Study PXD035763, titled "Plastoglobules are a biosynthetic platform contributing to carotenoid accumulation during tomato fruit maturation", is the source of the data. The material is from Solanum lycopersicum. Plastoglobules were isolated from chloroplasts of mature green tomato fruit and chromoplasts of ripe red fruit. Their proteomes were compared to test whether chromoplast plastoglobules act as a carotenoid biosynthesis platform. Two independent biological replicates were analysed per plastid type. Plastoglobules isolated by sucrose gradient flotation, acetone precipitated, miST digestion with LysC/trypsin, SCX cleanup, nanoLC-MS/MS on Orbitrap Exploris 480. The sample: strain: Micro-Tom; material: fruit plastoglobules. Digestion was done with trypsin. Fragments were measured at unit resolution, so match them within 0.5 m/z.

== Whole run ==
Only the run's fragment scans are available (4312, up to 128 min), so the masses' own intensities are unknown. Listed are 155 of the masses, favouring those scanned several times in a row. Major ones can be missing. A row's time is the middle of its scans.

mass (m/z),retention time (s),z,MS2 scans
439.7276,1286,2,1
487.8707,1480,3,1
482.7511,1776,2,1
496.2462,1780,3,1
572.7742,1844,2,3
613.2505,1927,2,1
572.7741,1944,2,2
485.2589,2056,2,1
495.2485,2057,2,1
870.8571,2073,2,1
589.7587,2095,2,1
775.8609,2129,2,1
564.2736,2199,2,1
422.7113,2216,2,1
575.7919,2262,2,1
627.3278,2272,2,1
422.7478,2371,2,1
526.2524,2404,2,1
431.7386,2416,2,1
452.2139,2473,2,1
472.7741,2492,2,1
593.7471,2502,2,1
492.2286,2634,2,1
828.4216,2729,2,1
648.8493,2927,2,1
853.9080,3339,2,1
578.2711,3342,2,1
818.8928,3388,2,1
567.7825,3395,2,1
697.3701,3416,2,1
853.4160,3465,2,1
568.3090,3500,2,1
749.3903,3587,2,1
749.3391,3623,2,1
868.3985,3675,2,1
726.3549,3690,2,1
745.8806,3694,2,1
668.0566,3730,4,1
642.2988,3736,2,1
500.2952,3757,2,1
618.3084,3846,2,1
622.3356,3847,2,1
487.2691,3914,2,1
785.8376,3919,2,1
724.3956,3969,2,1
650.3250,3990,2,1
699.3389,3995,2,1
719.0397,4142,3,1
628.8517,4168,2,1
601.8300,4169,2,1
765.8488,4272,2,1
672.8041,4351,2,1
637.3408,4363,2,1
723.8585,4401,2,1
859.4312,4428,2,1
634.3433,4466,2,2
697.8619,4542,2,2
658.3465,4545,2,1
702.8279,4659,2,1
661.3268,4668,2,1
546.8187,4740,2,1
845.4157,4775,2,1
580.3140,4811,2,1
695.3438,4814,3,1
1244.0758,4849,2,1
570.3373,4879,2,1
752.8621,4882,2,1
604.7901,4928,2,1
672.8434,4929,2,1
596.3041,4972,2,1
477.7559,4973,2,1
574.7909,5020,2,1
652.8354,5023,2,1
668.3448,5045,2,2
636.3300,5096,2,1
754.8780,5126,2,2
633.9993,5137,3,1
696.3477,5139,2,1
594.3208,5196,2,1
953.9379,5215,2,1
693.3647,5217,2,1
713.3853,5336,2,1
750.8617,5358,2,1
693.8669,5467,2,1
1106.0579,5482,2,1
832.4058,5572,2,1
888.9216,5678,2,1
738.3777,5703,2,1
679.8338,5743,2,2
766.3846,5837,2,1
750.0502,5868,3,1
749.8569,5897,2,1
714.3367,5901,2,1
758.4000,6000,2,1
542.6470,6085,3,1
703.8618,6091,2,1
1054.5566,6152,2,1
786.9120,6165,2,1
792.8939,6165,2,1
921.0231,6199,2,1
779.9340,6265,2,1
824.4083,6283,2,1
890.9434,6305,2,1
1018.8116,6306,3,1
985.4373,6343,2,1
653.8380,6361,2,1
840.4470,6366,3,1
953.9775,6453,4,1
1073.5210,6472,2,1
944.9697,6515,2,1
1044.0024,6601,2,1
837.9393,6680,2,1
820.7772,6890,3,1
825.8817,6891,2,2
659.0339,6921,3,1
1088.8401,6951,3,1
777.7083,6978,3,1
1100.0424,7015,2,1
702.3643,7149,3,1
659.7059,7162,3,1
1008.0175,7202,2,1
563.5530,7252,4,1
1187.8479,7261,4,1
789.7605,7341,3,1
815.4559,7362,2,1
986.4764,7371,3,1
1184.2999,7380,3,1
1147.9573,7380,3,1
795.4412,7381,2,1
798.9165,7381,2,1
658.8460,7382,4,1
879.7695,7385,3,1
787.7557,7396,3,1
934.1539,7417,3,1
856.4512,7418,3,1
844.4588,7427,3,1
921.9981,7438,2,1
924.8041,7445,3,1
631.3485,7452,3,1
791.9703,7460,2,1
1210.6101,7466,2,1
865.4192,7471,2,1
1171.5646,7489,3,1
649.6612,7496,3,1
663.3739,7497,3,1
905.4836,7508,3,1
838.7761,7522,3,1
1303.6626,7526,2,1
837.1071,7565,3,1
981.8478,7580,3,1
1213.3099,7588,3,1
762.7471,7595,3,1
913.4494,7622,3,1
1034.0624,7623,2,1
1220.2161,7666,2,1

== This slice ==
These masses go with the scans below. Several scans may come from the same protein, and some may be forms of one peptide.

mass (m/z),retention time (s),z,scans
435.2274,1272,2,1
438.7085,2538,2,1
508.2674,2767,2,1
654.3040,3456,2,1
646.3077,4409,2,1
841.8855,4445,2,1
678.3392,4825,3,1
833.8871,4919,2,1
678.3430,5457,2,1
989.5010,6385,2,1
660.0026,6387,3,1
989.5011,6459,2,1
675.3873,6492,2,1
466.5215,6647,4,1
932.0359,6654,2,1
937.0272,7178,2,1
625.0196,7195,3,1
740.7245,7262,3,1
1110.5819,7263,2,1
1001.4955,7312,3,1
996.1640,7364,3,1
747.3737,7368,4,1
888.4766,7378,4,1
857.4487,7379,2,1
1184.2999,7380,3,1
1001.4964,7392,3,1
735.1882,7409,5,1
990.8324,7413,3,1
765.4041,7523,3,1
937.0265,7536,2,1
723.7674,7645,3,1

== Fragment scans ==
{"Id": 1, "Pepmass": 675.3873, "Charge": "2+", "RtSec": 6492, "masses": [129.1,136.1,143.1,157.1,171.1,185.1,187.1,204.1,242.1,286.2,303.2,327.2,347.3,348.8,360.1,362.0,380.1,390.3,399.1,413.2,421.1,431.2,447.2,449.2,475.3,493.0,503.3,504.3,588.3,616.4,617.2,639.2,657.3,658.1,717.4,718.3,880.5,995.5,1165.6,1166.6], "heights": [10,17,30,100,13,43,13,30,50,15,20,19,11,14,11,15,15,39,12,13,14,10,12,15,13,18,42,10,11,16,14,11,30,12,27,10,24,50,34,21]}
Top hit: ALGLDYTIISVGK (confident, 99%)
Fragment matches: 157.1 is a2, 242.1 is b3, 995.5 is y9, 185.1 is b2, 503.3 is y5, 390.3 is y4, 1165.6 is y11, 204.1 is y2, 717.4 is y7, 880.5 is y8, 1166.6 is y11 isotope, 303.2 is y3, 327.2 is a4, 136.1 is imm Y, 616.4 is y6, 286.2 is y3-NH3, 187.1 is y2-NH3, 129.1 is y1-H2O, 718.3 is y7 isotope, 504.3 is y5 isotope

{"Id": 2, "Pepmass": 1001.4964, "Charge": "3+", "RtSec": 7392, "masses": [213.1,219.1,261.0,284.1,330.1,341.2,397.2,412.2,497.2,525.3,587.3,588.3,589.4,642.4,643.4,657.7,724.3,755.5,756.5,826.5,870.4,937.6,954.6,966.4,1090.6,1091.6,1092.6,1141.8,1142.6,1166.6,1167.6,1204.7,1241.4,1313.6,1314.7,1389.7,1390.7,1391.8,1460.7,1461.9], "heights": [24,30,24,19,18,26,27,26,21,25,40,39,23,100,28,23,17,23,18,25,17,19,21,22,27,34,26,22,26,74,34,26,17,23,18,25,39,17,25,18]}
Top hit: FAM(ox)EM(ox)SAVVYKDWVFPDQALPADLVK (fairly confident, 90%)
Fragment matches: 642.4 is y6, 1166.6 is y11, 1167.6 is y11 isotope, 219.1 is b2, 643.4 is y6 isotope, 341.2 is y3-H2O, 826.5 is y8, 755.5 is y7, 1313.6 is y12 or b23-H2O^2, 954.6 is y9, 937.6 is y9-NH3

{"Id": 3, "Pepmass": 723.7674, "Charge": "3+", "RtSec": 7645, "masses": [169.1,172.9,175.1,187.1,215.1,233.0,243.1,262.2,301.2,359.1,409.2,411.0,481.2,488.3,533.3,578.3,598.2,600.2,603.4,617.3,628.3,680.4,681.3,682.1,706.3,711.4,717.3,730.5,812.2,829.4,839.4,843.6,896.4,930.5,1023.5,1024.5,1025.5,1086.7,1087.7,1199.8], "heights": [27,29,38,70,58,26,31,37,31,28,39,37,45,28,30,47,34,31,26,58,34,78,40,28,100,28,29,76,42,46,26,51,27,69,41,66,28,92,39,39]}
Top hit: TITAQLQTLLGVSLIEILSR (confident, 99%)
Fragment matches: 1086.7 is y10, 730.5 is y6, 187.1 is a2, 930.5 is y8, 215.1 is b2, 617.3 is y5, 843.6 is y7, 1199.8 is y11, 1087.7 is y10 isotope, 175.1 is y1, 262.2 is y2, 628.3 is b6, 600.2 is y11^2, 711.4 is b14-H2O^2, 488.3 is y4, 839.4 is b8-H2O

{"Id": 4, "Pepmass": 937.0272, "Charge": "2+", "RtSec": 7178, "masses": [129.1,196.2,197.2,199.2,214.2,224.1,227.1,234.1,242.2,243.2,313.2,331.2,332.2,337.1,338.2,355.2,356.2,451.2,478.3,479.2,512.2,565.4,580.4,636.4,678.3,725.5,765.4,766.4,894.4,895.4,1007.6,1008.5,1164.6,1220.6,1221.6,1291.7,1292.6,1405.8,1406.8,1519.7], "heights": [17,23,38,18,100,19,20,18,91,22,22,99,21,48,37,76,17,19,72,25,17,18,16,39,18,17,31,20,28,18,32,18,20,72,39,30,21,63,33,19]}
Top hit: QILINAGGVLESTVFPSK (confident, 99%)
Fragment matches: 214.2 is a2, 331.2 is y3, 242.2 is b2, 355.2 is b3, 1220.6 is y12, 478.3 is y4, 1405.8 is y14, 337.1 is b3-H2O, 1221.6 is y12 isotope, 636.4 is b6-NH3, 1406.8 is y14 isotope, 1007.6 is y9, 765.4 is y7, 1291.7 is y13, 894.4 is y8, 479.2 is y4 isotope, 313.2 is y3-H2O, 1292.6 is y13 isotope, 224.1 is b2-H2O, 451.2 is b4-NH3, 1008.5 is y9 isotope, 895.4 is y8 isotope, 234.1 is y2, 678.3 is y6, 565.4 is b5-NH3, 356.2 is b3 isotope, 129.1 is y1-H2O

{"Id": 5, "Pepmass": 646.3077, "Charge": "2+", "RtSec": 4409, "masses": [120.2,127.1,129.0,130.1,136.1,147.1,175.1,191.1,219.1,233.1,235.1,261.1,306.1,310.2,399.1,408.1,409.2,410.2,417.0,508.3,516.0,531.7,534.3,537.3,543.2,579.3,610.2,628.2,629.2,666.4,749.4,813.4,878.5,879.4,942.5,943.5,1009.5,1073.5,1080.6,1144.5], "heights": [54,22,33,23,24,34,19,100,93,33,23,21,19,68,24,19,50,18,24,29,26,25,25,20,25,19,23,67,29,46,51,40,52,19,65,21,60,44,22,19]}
Top hit: FAMEM(ox)SAVVYK (confident, 99%)
Fragment matches: 191.1 is a2, 219.1 is b2, 310.2 is y2, 942.5 is y8, 409.2 is y3, 666.4 is y6, 1073.5 is y9, 813.4 is y7, 147.1 is y1, 129.0 is y1-H2O, 508.3 is y4, 136.1 is imm Y, 943.5 is y8 isotope, 537.3 is y9^2, 1144.5 is y10, 579.3 is y5, 410.2 is y3 isotope

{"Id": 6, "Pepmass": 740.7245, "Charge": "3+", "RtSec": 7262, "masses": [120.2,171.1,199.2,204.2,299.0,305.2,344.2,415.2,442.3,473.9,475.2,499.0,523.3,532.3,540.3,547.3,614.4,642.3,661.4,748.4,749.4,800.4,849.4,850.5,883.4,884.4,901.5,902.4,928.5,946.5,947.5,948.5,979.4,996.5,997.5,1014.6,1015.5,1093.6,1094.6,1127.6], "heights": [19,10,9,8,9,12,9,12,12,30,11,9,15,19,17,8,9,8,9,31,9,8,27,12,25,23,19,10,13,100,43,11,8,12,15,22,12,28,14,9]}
Top hit: TGPVNAPYTLLFPTSEGGLTGK (confident, 99%)
Fragment matches: 946.5 is y10, 947.5 is y10 isotope, 748.4 is y8, 473.9 is y10^2, 1093.6 is y11, 849.4 is y9, 883.4 is b9-H2O, 1014.6 is b10, 901.5 is b9, 120.2 is imm F, 532.3 is y6, 540.3 is b6, 523.3 is b6-NH3, 997.5 is b10-NH3, 1094.6 is y11 isotope, 928.5 is y10-H2O, 305.2 is y3, 850.5 is y9 isotope, 996.5 is b10-H2O, 1015.5 is b10 isotope, 475.2 is y5, 902.4 is b9 isotope, 1127.6 is b11, 661.4 is y7, 749.4 is y8 isotope, 204.2 is y2, 800.4 is b8, 547.3 is y11^2

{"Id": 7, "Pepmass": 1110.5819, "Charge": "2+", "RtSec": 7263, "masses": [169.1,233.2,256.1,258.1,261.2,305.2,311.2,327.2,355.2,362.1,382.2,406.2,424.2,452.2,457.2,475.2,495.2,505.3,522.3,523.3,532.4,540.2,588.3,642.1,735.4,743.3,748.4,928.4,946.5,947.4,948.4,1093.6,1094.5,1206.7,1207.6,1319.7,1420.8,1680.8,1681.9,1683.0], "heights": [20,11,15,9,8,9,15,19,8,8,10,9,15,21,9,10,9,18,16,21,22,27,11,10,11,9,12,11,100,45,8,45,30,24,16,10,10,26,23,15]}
The same neutral mass as scan 6, at another charge and at about the same time. Recurring here: scan 6's b6, y3, y5, y6, y8, y10 and y11.
Top hit: TGPVNAPYTLLFPTSEGGLTGK (confident, 99%)
Fragment matches: 946.5 is y10, 947.4 is y10 isotope, 1093.6 is y11, 1094.5 is y11 isotope, 540.2 is b6, 1680.8 is y16, 1206.7 is y12, 1681.9 is y16 isotope, 532.4 is y6, 523.3 is b6-NH3, 452.2 is b5-NH3, 327.2 is a4, 522.3 is b6-H2O, 1207.6 is y12 isotope, 256.1 is b3, 748.4 is y8, 928.4 is y10-H2O, 1319.7 is y13, 475.2 is y5, 1420.8 is y14, 305.2 is y3, 457.2 is y5-H2O, 355.2 is b4

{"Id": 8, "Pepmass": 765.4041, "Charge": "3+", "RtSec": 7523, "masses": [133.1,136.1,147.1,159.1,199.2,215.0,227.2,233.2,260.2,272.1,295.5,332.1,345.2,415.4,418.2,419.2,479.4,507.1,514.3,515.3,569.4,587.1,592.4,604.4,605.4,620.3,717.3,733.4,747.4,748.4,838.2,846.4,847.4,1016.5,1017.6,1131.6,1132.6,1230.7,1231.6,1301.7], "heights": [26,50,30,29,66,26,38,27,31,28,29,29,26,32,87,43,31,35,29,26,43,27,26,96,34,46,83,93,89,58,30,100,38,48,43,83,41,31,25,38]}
Top hit: LLIDDYPYAVDGLEIWSAIK (confident, 99%)
Fragment matches: 846.4 is y7, 604.4 is y5, 733.4 is b6, 418.2 is y4, 717.3 is y6, 1131.6 is y10, 199.2 is a2, 136.1 is imm Y, 1016.5 is y9, 1132.6 is y10 isotope, 847.4 is y7 isotope, 227.2 is b2, 1301.7 is y12, 605.4 is y5 isotope, 260.2 is y2, 1230.7 is y11, 147.1 is y1, 159.1 is imm W, 1231.6 is y11 isotope

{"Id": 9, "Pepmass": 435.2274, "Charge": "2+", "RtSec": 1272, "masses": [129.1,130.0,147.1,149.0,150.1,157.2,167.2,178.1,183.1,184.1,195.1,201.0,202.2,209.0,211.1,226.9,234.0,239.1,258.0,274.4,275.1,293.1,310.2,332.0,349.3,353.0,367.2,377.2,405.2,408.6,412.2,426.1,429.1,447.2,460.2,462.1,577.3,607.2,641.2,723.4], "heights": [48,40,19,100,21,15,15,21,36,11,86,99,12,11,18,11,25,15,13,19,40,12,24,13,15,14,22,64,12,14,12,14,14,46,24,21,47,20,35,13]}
Top hit: EVGHGDKK (confident, 99%)
Fragment matches: 201.0 is a2, 129.1 is y1-H2O, 447.2 is y4, 275.1 is y2, 641.2 is y6, 462.1 is b5-H2O, 147.1 is y1, 211.1 is b2-H2O, 426.1 is prec-H2O^2, 258.0 is a3 or y2-NH3, 723.4 is b7, 405.2 is b4-H2O

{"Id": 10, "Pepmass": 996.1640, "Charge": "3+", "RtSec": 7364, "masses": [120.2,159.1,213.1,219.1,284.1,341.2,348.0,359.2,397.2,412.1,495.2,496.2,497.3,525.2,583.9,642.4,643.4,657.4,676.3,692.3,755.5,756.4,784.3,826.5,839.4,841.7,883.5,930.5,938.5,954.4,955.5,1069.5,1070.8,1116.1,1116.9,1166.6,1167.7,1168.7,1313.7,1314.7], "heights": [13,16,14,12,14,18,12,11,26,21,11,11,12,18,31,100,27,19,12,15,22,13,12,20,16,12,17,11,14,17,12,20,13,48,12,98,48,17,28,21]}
Compared with scan 2, this peptide measures about 16.00 Da lighter. The peaks in common include that scan's b2, y6, y7, y8 and y11.
Top hit: FAM(ox)EMSAVVYKDWVFPDQALPADLVK (fairly confident, 85%); alternatively another sequence or form (doubtful, 15%)
Fragment matches: 642.4 is y6, 1166.6 is y11, 1116.1 is b19^2, 1167.7 is y11 isotope, 583.9 is y11^2, 1313.7 is y12, 643.4 is y6 isotope, 755.5 is y7, 1069.5 is y10, 826.5 is y8, 657.4 is y12^2, 341.2 is y3-H2O, 883.5 is b8, 954.4 is a9 or y9, 159.1 is imm W, 756.4 is y7 isotope, 784.3 is b7, 348.0 is b3-H2O, 219.1 is b2, 495.2 is b4, 359.2 is y3

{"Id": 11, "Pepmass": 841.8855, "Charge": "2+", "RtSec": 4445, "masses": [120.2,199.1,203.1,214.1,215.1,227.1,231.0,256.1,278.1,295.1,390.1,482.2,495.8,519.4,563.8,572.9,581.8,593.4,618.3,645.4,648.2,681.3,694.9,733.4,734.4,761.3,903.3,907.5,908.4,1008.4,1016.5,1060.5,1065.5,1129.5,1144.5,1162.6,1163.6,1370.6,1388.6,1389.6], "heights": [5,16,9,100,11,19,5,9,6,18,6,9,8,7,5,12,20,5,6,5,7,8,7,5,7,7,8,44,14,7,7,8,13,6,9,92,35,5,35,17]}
Top hit: FM(ox)PEPGTPEYEELK (fairly confident, 90%)
Fragment matches: 1162.6 is y10, 907.5 is y7, 1388.6 is y12, 1163.6 is y10 isotope, 581.8 is y10^2, 295.1 is b2, 1389.6 is y12 isotope, 908.4 is y7 isotope, 1065.5 is y9, 572.9 is y10-H2O^2, 1144.5 is y10-H2O, 681.3 is y5, 495.8 is y8-H2O^2, 694.9 is y12^2, 1008.4 is y8, 278.1 is b2-NH3, 618.3 is b5, 1370.6 is y12-H2O

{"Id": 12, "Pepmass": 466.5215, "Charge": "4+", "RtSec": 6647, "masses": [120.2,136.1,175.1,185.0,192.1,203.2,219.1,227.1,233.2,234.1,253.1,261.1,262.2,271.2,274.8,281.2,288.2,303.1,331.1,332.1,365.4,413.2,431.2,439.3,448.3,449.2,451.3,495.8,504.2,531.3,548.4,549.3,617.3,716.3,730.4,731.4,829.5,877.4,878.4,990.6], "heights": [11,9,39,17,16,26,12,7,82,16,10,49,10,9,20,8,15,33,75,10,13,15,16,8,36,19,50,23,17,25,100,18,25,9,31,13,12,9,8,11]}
Top hit: LFILNHHDVLIPYLR (confident, 99%)
Fragment matches: 548.4 is y4, 233.2 is a2, 331.1 is b8^3 or y5^2, 451.3 is y3, 261.1 is b2, 175.1 is y1, 531.3 is y4-NH3, 495.8 is b8^2, 274.8 is y4^2, 549.3 is y4 isotope, 288.2 is y2, 990.6 is b8, 120.2 is imm F, 271.2 is y2-NH3, 136.1 is imm Y, 439.3 is b11^3

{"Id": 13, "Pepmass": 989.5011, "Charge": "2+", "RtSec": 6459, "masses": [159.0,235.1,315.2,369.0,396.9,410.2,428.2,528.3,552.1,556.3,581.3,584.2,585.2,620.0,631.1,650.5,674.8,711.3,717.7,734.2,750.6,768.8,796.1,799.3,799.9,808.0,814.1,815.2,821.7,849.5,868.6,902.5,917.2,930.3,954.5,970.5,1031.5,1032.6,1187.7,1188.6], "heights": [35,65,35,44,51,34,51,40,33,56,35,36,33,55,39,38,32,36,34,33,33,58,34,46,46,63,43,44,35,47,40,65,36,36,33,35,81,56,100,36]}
Top hit: VYTPSDQGVEGSIWQLAK (tentative, 60%); alternatively another sequence or form (tentative, 40%)
Fragment matches: 1187.7 is y11, 1031.5 is y9, 235.1 is a2, 902.5 is y8, 808.0 is y15^2, 1032.6 is y9 isotope, 1188.6 is y11 isotope, 159.0 is imm W

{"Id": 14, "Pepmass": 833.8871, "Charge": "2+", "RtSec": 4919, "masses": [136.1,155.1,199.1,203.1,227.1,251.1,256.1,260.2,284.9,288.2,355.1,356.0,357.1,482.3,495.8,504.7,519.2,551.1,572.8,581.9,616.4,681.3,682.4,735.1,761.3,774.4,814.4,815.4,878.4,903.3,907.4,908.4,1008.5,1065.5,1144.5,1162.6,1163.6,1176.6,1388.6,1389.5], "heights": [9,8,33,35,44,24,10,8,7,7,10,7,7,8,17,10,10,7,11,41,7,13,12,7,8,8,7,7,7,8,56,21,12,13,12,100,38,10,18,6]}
Against scan 11, this peptide measures about 16.00 Da lighter. The peaks in common include scan 11's y5, y7, y8, y9, y10, y10^2 and y12.
Top hit: FMPEPGTPEYEELK (confident, 99%)
Fragment matches: 1162.6 is y10, 907.4 is y7, 581.9 is y10^2, 1163.6 is y10 isotope, 251.1 is a2, 908.4 is y7 isotope, 1388.6 is y12, 495.8 is y8-H2O^2, 681.3 is y5, 1065.5 is y9, 1008.5 is y8, 1144.5 is y10-H2O, 572.8 is y10-H2O^2, 504.7 is y8^2, 136.1 is imm Y, 260.2 is y2

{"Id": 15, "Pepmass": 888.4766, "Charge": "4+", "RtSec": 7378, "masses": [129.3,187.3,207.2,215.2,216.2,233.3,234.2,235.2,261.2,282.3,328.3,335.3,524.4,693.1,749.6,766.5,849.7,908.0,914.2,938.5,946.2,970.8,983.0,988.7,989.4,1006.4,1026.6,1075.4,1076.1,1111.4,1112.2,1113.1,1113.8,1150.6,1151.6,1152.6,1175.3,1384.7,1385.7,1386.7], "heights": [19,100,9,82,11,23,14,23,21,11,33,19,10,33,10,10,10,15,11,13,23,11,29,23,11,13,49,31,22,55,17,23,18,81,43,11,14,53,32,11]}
Top hit: TLLFLQDNGSLKPLAIELSLPHPDGDQFGVTSK (confident, 99%)
Fragment matches: 187.3 is a2, 215.2 is b2, 1150.6 is y11, 1111.4 is y21^2, 1384.7 is y13, 1026.6 is y29^3, 1151.6 is y11 isotope, 693.1 is y13^2, 328.3 is b3, 1385.7 is y13 isotope, 1075.4 is y30^3 or b20-H2O^2, 988.7 is y28^3, 1113.1 is y31^3, 946.2 is y27^3, 335.3 is y3, 234.2 is y2, 1175.3 is y22^2, 1006.4 is y19^2, 938.5 is y9, 970.8 is y18^2, 914.2 is y17^2, 849.7 is y16^2, 749.6 is y14^2, 766.5 is y7

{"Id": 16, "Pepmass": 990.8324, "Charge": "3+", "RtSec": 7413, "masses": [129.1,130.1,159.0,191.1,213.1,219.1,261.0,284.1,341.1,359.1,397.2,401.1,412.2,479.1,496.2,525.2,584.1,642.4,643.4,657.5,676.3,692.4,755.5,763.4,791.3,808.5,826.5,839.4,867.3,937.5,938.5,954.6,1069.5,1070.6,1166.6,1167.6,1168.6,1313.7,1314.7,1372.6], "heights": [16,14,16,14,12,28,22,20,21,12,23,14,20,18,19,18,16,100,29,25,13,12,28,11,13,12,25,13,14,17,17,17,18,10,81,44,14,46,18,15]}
Relative to scan 10, this peptide measures about 15.99 Da lighter. Shared peaks include scan 10's y6, y7, y8, y10, y11, y11^2, y12 and y12^2. Shifted by that mass: scan 10's b4 to 479.1, b8 to 867.3.
Top hit: FAMEMSAVVYKDWVFPDQALPADLVK (fairly confident, 90%)
Fragment matches: 642.4 is y6, 1166.6 is y11, 1313.7 is y12, 1167.6 is y11 isotope, 643.4 is y6 isotope, 219.1 is b2, 755.5 is y7, 826.5 is y8, 657.5 is y12^2, 479.1 is b4, 1314.7 is y12 isotope, 1069.5 is y10, 954.6 is y9, 937.5 is y9-NH3, 584.1 is y11^2, 159.0 is imm W, 129.1 is y1-H2O, 1372.6 is b12, 867.3 is b8, 191.1 is a2, 839.4 is a8, 808.5 is y8-H2O, 1070.6 is y10 isotope

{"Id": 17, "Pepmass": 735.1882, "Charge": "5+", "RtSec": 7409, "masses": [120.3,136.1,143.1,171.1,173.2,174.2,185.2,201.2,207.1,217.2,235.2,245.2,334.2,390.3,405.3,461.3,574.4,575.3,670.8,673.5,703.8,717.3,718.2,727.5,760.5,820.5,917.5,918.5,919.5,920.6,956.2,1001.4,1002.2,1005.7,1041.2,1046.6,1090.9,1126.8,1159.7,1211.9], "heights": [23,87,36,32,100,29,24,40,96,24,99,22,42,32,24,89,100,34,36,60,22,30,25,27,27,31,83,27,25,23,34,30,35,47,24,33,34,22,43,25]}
Top hit: AYVAVNDSGVHQLISHWLNTHAVIEPFVIATNR (fairly confident, 90%)
Fragment matches: 574.4 is y5, 235.2 is b2, 207.1 is a2, 461.3 is y4, 136.1 is imm Y, 917.5 is y8, 673.5 is y6, 1159.7 is y10, 334.2 is b3, 575.3 is y5 isotope, 1046.6 is y9, 390.3 is y3, 820.5 is y7, 918.5 is y8 isotope, 217.2 is b2-H2O, 405.3 is b4, 120.3 is imm F

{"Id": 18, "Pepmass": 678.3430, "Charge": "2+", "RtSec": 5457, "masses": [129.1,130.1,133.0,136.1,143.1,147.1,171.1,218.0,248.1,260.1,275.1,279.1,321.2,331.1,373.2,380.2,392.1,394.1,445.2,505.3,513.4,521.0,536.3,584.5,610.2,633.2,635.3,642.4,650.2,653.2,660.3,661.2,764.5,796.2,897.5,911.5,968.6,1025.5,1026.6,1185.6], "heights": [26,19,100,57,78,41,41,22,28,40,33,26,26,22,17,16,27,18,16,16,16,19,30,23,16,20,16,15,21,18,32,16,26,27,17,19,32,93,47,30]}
Top hit: GLC(cam)GGFNNYIIK (confident, 99%)
Fragment matches: 1025.5 is y9, 143.1 is a2, 136.1 is imm Y, 1026.6 is y9 isotope, 147.1 is y1, 171.1 is b2, 260.1 is y2, 968.6 is y8, 1185.6 is y10, 536.3 is y4, 764.5 is y6, 129.1 is y1-H2O, 331.1 is b3, 911.5 is y7, 373.2 is y3, 445.2 is b5, 513.4 is y9^2

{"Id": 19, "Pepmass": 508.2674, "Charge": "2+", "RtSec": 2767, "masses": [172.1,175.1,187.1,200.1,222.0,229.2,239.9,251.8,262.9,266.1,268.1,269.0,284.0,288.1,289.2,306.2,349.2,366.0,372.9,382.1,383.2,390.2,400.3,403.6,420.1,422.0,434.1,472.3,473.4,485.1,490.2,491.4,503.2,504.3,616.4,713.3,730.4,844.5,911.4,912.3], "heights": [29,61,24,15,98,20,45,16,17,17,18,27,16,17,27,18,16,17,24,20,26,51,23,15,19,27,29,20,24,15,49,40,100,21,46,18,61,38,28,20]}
Top hit: NGNNILTNR (confident, 99%)
Fragment matches: 503.2 is y4, 175.1 is y1, 730.4 is y6, 390.2 is y3, 616.4 is y5, 844.5 is y7, 172.1 is b2, 289.2 is y2, 269.0 is b3-NH3, 383.2 is b4-NH3, 504.3 is y4 isotope, 382.1 is b4-H2O, 713.3 is y6-NH3, 268.1 is b3-H2O, 366.0 is y6^2

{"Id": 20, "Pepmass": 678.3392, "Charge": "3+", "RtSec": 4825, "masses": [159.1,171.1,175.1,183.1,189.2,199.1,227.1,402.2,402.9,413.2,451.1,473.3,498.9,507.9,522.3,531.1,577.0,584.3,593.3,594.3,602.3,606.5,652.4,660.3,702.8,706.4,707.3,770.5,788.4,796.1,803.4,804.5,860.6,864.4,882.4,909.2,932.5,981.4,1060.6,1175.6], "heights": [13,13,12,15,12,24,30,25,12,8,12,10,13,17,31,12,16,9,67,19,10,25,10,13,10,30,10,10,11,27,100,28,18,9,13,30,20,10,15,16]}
Top hit: ESPEWTKDKEPLAAFER (confident, 99%)
Fragment matches: 803.4 is y7, 593.3 is y5, 522.3 is y4, 909.2 is y15^2, 706.4 is y6, 804.5 is y7 isotope, 796.1 is y13^2, 402.2 is y7^2, 199.1 is b2-H2O, 932.5 is y8, 594.3 is y5 isotope, 860.6 is y14^2, 1175.6 is y10, 1060.6 is y9, 159.1 is imm W, 175.1 is y1, 189.2 is a2, 531.1 is y9^2 or y13^3, 451.1 is y3, 652.4 is y11^2, 702.8 is y12^2, 707.3 is y6 isotope

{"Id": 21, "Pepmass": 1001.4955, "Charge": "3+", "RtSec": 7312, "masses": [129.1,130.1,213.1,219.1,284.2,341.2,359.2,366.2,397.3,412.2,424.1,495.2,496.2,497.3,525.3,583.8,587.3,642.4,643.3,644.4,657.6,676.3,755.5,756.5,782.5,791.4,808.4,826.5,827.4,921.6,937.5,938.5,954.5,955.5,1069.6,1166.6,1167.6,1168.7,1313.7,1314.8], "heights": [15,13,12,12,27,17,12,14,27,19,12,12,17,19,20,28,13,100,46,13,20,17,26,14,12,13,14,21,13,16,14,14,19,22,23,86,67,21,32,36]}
The same precursor as scan 2. The peaks in common include scan 2's b2, y6, y7, y8, y9 and y11.
Top hit: FAM(ox)EM(ox)SAVVYKDWVFPDQALPADLVK (fairly confident, 90%)
Fragment matches: 642.4 is y6, 1166.6 is y11, 1167.6 is y11 isotope, 643.3 is y6 isotope, 1313.7 is y12, 583.8 is y11^2, 755.5 is y7, 1069.6 is y10, 826.5 is y8, 657.6 is y12^2, 954.5 is y9, 341.2 is y3-H2O, 921.6 is y16^2, 129.1 is y1-H2O, 937.5 is y9-NH3, 366.2 is b3, 756.5 is y7 isotope, 808.4 is y8-H2O, 791.4 is y14-NH3^2 or y14-H2O^2, 827.4 is y8 isotope, 359.2 is y3, 495.2 is b4, 219.1 is b2

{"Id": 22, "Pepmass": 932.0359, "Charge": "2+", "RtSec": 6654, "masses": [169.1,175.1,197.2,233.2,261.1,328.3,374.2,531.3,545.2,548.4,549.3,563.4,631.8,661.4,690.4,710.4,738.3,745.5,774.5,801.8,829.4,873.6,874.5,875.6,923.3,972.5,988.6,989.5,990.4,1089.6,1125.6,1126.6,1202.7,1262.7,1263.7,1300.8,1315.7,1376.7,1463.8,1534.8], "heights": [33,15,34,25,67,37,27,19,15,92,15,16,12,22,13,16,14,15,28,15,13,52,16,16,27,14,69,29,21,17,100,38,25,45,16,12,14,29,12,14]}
The same neutral mass as scan 12, in a different charge state and at about the same time. Shared peaks include that scan's b2, y1 and y4.
Top hit: LFILNHHDVLIPYLR (confident, 99%)
Fragment matches: 1125.6 is y9, 548.4 is y4, 988.6 is y8, 261.1 is b2, 873.6 is y7, 1262.7 is y10, 1126.6 is y9 isotope, 989.5 is y8 isotope, 1376.7 is y11, 774.5 is y6, 374.2 is b3, 923.3 is prec-H2O^2, 233.2 is a2, 1202.7 is b10, 661.4 is y5, 531.3 is y4-NH3, 1089.6 is b9, 563.4 is y9^2, 874.5 is y7 isotope, 710.4 is a6, 1263.7 is y10 isotope, 745.5 is y12^2, 545.2 is b9^2, 175.1 is y1, 801.8 is y13^2, 549.3 is y4 isotope, 972.5 is b8-H2O, 1315.7 is b11, 738.3 is b6, 631.8 is y10^2

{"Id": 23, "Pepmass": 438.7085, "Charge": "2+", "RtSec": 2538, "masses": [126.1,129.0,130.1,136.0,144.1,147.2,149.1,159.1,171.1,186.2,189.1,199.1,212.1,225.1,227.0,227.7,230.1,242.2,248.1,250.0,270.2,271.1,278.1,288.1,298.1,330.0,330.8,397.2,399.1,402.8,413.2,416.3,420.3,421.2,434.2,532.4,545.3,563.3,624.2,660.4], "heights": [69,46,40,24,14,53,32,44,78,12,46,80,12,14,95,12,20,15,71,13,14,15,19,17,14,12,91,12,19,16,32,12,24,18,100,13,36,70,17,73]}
Top hit: ESPEWTK (confident, 99%)
Fragment matches: 434.2 is y3, 330.8 is y5^2, 199.1 is b2-H2O, 660.4 is y5, 248.1 is y2, 563.3 is y4, 147.2 is y1, 189.1 is a2, 159.1 is imm W, 230.1 is y2-H2O, 416.3 is y3-H2O

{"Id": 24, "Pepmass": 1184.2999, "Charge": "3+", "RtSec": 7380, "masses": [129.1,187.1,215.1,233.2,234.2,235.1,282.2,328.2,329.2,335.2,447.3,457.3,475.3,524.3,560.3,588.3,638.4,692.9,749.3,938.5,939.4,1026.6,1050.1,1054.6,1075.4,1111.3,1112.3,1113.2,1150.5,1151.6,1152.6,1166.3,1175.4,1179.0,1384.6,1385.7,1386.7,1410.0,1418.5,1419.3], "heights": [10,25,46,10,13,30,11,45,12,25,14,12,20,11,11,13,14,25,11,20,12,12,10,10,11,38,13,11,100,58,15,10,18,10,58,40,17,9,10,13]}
The same neutral mass as scan 15, in a different charge state and at about the same time. Shared peaks include that scan's y2, y3, y9, y11, y13, y13^2, y21^2 and y22^2.
Top hit: TLLFLQDNGSLKPLAIELSLPHPDGDQFGVTSK (fairly confident, 90%)
Fragment matches: 1150.5 is y11, 1384.6 is y13, 1151.6 is y11 isotope, 215.1 is b2, 328.2 is b3, 1385.7 is y13 isotope, 1111.3 is y21^2, 335.2 is y3, 692.9 is y13^2, 187.1 is a2, 475.3 is b4, 938.5 is y9, 1175.4 is y22^2, 638.4 is y6, 447.3 is a4, 588.3 is b5, 234.2 is y2, 457.3 is b4-H2O, 939.4 is y9 isotope, 1075.4 is y30^3 or b20-H2O^2, 749.3 is y14^2 or y7-NH3, 1418.5 is y27^2, 1166.3 is y22-H2O^2, 129.1 is y1-H2O

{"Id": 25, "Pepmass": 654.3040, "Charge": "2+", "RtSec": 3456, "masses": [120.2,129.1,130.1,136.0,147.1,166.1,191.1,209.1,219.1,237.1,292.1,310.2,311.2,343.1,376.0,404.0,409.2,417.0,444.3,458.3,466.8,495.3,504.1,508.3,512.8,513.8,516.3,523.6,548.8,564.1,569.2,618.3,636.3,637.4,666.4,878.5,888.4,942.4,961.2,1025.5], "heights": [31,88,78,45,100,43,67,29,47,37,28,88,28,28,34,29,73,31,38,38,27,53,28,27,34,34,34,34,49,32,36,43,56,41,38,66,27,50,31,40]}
Compared with scan 5, this peptide measures about 15.99 Da heavier. The peaks in common include that scan's b2, y1, y2, y3, y4, y6 and y8.
Top hit: FAM(ox)EM(ox)SAVVYK (fairly confident, 90%); alternatively YAMEM(ox)SAVVYK (doubtful, 10%)
Fragment matches under the best match: 147.1 is y1, 310.2 is y2, 129.1 is y1-H2O, 409.2 is y3, 191.1 is a2, 495.3 is b4, 942.4 is y8, 219.1 is b2, 136.0 is imm Y, 666.4 is y6, 292.1 is y2-H2O, 508.3 is y4

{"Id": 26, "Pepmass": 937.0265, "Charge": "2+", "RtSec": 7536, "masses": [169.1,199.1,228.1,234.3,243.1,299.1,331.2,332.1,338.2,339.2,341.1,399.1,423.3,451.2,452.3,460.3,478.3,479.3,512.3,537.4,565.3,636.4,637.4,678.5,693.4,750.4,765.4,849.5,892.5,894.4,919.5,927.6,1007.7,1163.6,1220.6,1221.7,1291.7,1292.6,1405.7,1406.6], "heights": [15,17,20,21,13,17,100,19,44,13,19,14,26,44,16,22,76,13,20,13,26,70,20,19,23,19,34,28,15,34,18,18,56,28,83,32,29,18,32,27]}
The same precursor as scan 4, but 6 min later. Shared peaks include scan 4's y4, y6, y7, y8, y9, y12, y13 and y14.
Top hit: QILINAGGVLESTVFPSK (confident, 99%)
Fragment matches: 331.2 is y3, 1220.6 is y12, 478.3 is y4, 636.4 is b6-NH3, 1007.7 is y9, 451.2 is b4-NH3, 338.2 is b3-NH3, 765.4 is y7, 894.4 is y8, 1405.7 is y14, 1221.7 is y12 isotope, 1291.7 is y13, 849.5 is b9-NH3, 1163.6 is y11, 1406.6 is y14 isotope, 565.3 is b5-NH3, 693.4 is b7-NH3, 460.3 is y4-H2O, 234.3 is y2, 637.4 is b6-NH3 isotope, 750.4 is b8-NH3, 678.5 is y6, 1292.6 is y13 isotope, 452.3 is b4-NH3 isotope, 479.3 is y4 isotope

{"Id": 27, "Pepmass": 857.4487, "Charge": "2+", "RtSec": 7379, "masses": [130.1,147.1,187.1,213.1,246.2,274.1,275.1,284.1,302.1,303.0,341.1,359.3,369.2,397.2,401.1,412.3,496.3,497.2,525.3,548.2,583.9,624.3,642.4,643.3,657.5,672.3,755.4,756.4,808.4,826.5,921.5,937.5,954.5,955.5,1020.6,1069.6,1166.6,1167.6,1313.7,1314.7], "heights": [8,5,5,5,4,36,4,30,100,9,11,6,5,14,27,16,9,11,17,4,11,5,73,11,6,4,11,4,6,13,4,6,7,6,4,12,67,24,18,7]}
Against scan 16, this peptide measures about 1256.59 Da lighter. Shared peaks include that scan's y7, y8, y9, y10, y11, y11^2, y12 and y12^2.
Top hit: DWVFPDQALPADLVK (confident, 99%)
Fragment matches: 302.1 is b2, 642.4 is y6, 1166.6 is y11, 274.1 is a2, 284.1 is b2-H2O, 401.1 is b3, 1167.6 is y11 isotope, 1313.7 is y12, 826.5 is y8, 1069.6 is y10, 583.9 is y11^2, 755.4 is y7, 341.1 is y3-H2O, 643.3 is y6 isotope, 130.1 is y1-NH3, 954.5 is y9, 1314.7 is y12 isotope, 657.5 is y12^2, 937.5 is y9-NH3, 808.4 is y8-H2O, 359.3 is y3, 147.1 is y1, 369.2 is y7-H2O^2, 624.3 is y6-H2O, 756.4 is y7 isotope, 246.2 is y2, 548.2 is b4

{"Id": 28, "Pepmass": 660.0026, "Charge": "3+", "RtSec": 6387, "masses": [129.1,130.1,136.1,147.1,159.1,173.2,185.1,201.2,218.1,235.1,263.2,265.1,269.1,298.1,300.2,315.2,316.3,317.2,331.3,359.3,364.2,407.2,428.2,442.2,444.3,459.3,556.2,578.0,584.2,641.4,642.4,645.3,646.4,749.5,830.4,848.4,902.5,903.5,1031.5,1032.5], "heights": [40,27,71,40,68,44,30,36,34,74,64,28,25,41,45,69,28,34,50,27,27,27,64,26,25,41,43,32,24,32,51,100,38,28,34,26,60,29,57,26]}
Top hit: VYTPSDQGVEGSIWQLAK (confident, 99%)
Fragment matches: 645.3 is y5, 235.1 is a2, 136.1 is imm Y, 159.1 is imm W, 263.2 is b2, 902.5 is y8, 1031.5 is y9, 331.3 is y3, 459.3 is y4, 129.1 is y1-H2O, 147.1 is y1, 646.4 is y5 isotope, 218.1 is y2, 903.5 is y8 isotope, 364.2 is b3, 442.2 is y4-NH3, 1032.5 is y9 isotope, 848.4 is b8, 444.3 is b4-NH3

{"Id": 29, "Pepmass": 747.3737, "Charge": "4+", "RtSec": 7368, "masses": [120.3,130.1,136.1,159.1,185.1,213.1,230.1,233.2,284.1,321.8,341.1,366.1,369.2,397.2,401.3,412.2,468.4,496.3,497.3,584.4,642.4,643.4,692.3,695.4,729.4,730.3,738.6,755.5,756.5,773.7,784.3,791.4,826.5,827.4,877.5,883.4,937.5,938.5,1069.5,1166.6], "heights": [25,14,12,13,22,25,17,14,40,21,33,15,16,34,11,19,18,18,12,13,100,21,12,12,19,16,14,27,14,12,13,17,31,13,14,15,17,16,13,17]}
The same neutral mass as scan 10, at another charge and at about the same time. Recurring here: scan 10's b7, b8, y6, y7, y8, y10 and y11.
Top hit: FAM(ox)EMSAVVYKDWVFPDQALPADLVK (leaning, 75%); alternatively FAMEM(ox)SAVVYKDWVFPDQALPADLVK (doubtful, 10%)
Fragment matches under the best match: 642.4 is y6, 341.1 is y3-H2O, 826.5 is y8, 755.5 is y7, 321.8 is y6^2, 643.4 is y6 isotope, 937.5 is y9-NH3, 1166.6 is y11, 366.1 is b3, 883.4 is b8, 130.1 is y1-NH3, 756.5 is y7 isotope, 827.4 is y8 isotope, 1069.5 is y10, 159.1 is imm W, 784.3 is b7, 136.1 is imm Y

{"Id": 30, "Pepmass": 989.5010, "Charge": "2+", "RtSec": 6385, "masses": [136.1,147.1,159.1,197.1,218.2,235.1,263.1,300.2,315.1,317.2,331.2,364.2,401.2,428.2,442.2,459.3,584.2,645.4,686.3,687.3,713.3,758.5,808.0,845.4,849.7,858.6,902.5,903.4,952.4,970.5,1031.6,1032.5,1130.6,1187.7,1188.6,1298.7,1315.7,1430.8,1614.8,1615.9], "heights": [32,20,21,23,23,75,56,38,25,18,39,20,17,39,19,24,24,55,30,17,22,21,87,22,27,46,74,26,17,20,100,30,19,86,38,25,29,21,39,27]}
Same neutral mass as scan 28, at another charge and at about the same time. Shared peaks include scan 28's b3, y1, y2, y3, y4, y5, y8 and y9.
Top hit: VYTPSDQGVEGSIWQLAK (confident, 99%)
Fragment matches: 1031.6 is y9, 808.0 is y15^2, 1187.7 is y11, 235.1 is a2, 902.5 is y8, 263.1 is b2, 645.4 is y5, 858.6 is y16^2, 331.2 is y3, 1614.8 is y15, 1188.6 is y11 isotope, 136.1 is imm Y, 1032.5 is y9 isotope, 1315.7 is y12, 849.7 is y16-H2O^2, 1615.9 is y15 isotope, 903.4 is y8 isotope, 1298.7 is y12-NH3, 459.3 is y4, 218.2 is y2, 845.4 is y7, 758.5 is y6, 1430.8 is y13, 159.1 is imm W, 364.2 is b3, 147.1 is y1, 1130.6 is y10, 442.2 is y4-NH3

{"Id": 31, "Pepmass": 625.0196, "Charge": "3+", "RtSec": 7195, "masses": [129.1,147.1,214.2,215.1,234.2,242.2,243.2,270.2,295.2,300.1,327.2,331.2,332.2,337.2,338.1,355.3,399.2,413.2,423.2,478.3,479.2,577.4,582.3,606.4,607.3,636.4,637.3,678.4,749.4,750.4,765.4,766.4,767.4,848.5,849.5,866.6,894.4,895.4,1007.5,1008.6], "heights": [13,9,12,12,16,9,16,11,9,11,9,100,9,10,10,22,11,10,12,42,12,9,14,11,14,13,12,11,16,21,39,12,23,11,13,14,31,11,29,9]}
The same neutral mass as scan 26, in a different charge state, but 6 min earlier. Shared peaks include scan 26's y2, y3, y4, y6, y7, y8 and y9.
Top hit: QILINAGGVLESTVFPSK (confident, 99%)
Fragment matches: 331.2 is y3, 478.3 is y4, 765.4 is y7, 894.4 is y8, 1007.5 is y9, 767.4 is b8, 355.3 is b3, 750.4 is b8-NH3, 749.4 is b8-H2O, 234.2 is y2, 582.3 is b5 or y11^2, 866.6 is b9, 849.5 is b9-NH3, 129.1 is y1-H2O, 636.4 is b6-NH3, 766.4 is y7 isotope, 214.2 is a2, 479.2 is y4 isotope, 848.5 is b9-H2O, 678.4 is y6, 895.4 is y8 isotope, 338.1 is b3-NH3, 337.2 is b3-H2O, 577.4 is y5, 327.2 is a3, 147.1 is y1, 242.2 is b2, 1008.6 is y9 isotope

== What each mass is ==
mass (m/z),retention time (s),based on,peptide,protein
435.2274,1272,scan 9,EVGHGDKK,LOX1.1
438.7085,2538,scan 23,ESPEWTK,LOX1.1
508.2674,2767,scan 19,NGNNILTNR,LOX1.1
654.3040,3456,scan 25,FAM(ox)EM(ox)SAVVYK,LOX1.1
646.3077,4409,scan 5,FAMEM(ox)SAVVYK,LOX1.1
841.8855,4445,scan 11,FM(ox)PEPGTPEYEELK,LOX1.1
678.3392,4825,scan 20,ESPEWTKDKEPLAAFER,LOX1.1
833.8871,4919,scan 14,FMPEPGTPEYEELK,LOX1.1
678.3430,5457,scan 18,GLC(cam)GGFNNYIIK,F-ATPase gamma subunit (A0A3Q7F529)
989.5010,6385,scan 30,VYTPSDQGVEGSIWQLAK,LOX1.1
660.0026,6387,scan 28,VYTPSDQGVEGSIWQLAK,LOX1.1
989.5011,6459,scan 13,VYTPSDQGVEGSIWQLAK (uncertain),"LOX1.1, if the peptide is right"
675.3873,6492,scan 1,ALGLDYTIISVGK,F-ATPase gamma subunit (A0A3Q7F529)
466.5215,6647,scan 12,LFILNHHDVLIPYLR,LOX1.1
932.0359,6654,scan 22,LFILNHHDVLIPYLR,LOX1.1
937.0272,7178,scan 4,QILINAGGVLESTVFPSK,LOX1.1
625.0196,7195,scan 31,QILINAGGVLESTVFPSK,LOX1.1
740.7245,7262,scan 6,TGPVNAPYTLLFPTSEGGLTGK,LOX1.1
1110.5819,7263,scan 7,TGPVNAPYTLLFPTSEGGLTGK,LOX1.1
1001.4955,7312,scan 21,FAM(ox)EM(ox)SAVVYKDWVFPDQALPADLVK,LOX1.1
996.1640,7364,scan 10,FAM(ox)EMSAVVYKDWVFPDQALPADLVK,LOX1.1
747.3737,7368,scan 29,FAM(ox)EMSAVVYKDWVFPDQALPADLVK (site uncertain),LOX1.1
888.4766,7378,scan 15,TLLFLQDNGSLKPLAIELSLPHPDGDQFGVTSK,LOX1.1
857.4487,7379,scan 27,DWVFPDQALPADLVK,LOX1.1
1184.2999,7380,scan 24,TLLFLQDNGSLKPLAIELSLPHPDGDQFGVTSK,LOX1.1
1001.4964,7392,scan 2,FAM(ox)EM(ox)SAVVYKDWVFPDQALPADLVK,LOX1.1
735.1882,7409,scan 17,AYVAVNDSGVHQLISHWLNTHAVIEPFVIATNR,LOX1.1
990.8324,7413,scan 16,FAMEMSAVVYKDWVFPDQALPADLVK,LOX1.1
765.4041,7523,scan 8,LLIDDYPYAVDGLEIWSAIK,LOX1.1
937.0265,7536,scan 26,QILINAGGVLESTVFPSK,LOX1.1
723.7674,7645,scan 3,TITAQLQTLLGVSLIEILSR,LOX1.1

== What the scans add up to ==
- Scans 1 and 18: 2 peptides of F-ATPase gamma subunit (LOC101253342, A0A3Q7F529). These scans cover residues 141-152 and 163-175 of its 377 residues.
- Scans 2, 3, 4, 5, 6, 7, 8, 9, 10, 11, 12, 14, 15, 16, 17, 19, 20, 21, 22, 23, 24, 25, 26, 27, 28, 29, 30 and 31: 16 peptides of Linoleate 9S-lipoxygenase A (LOX1.1, P38415). These scans cover residues 427-441, 455-538, 566-609, 625-644, 676-683, 736-749, 759-778, 790-806 and 822-852 of its 860 residues. Scan 13 may belong here too.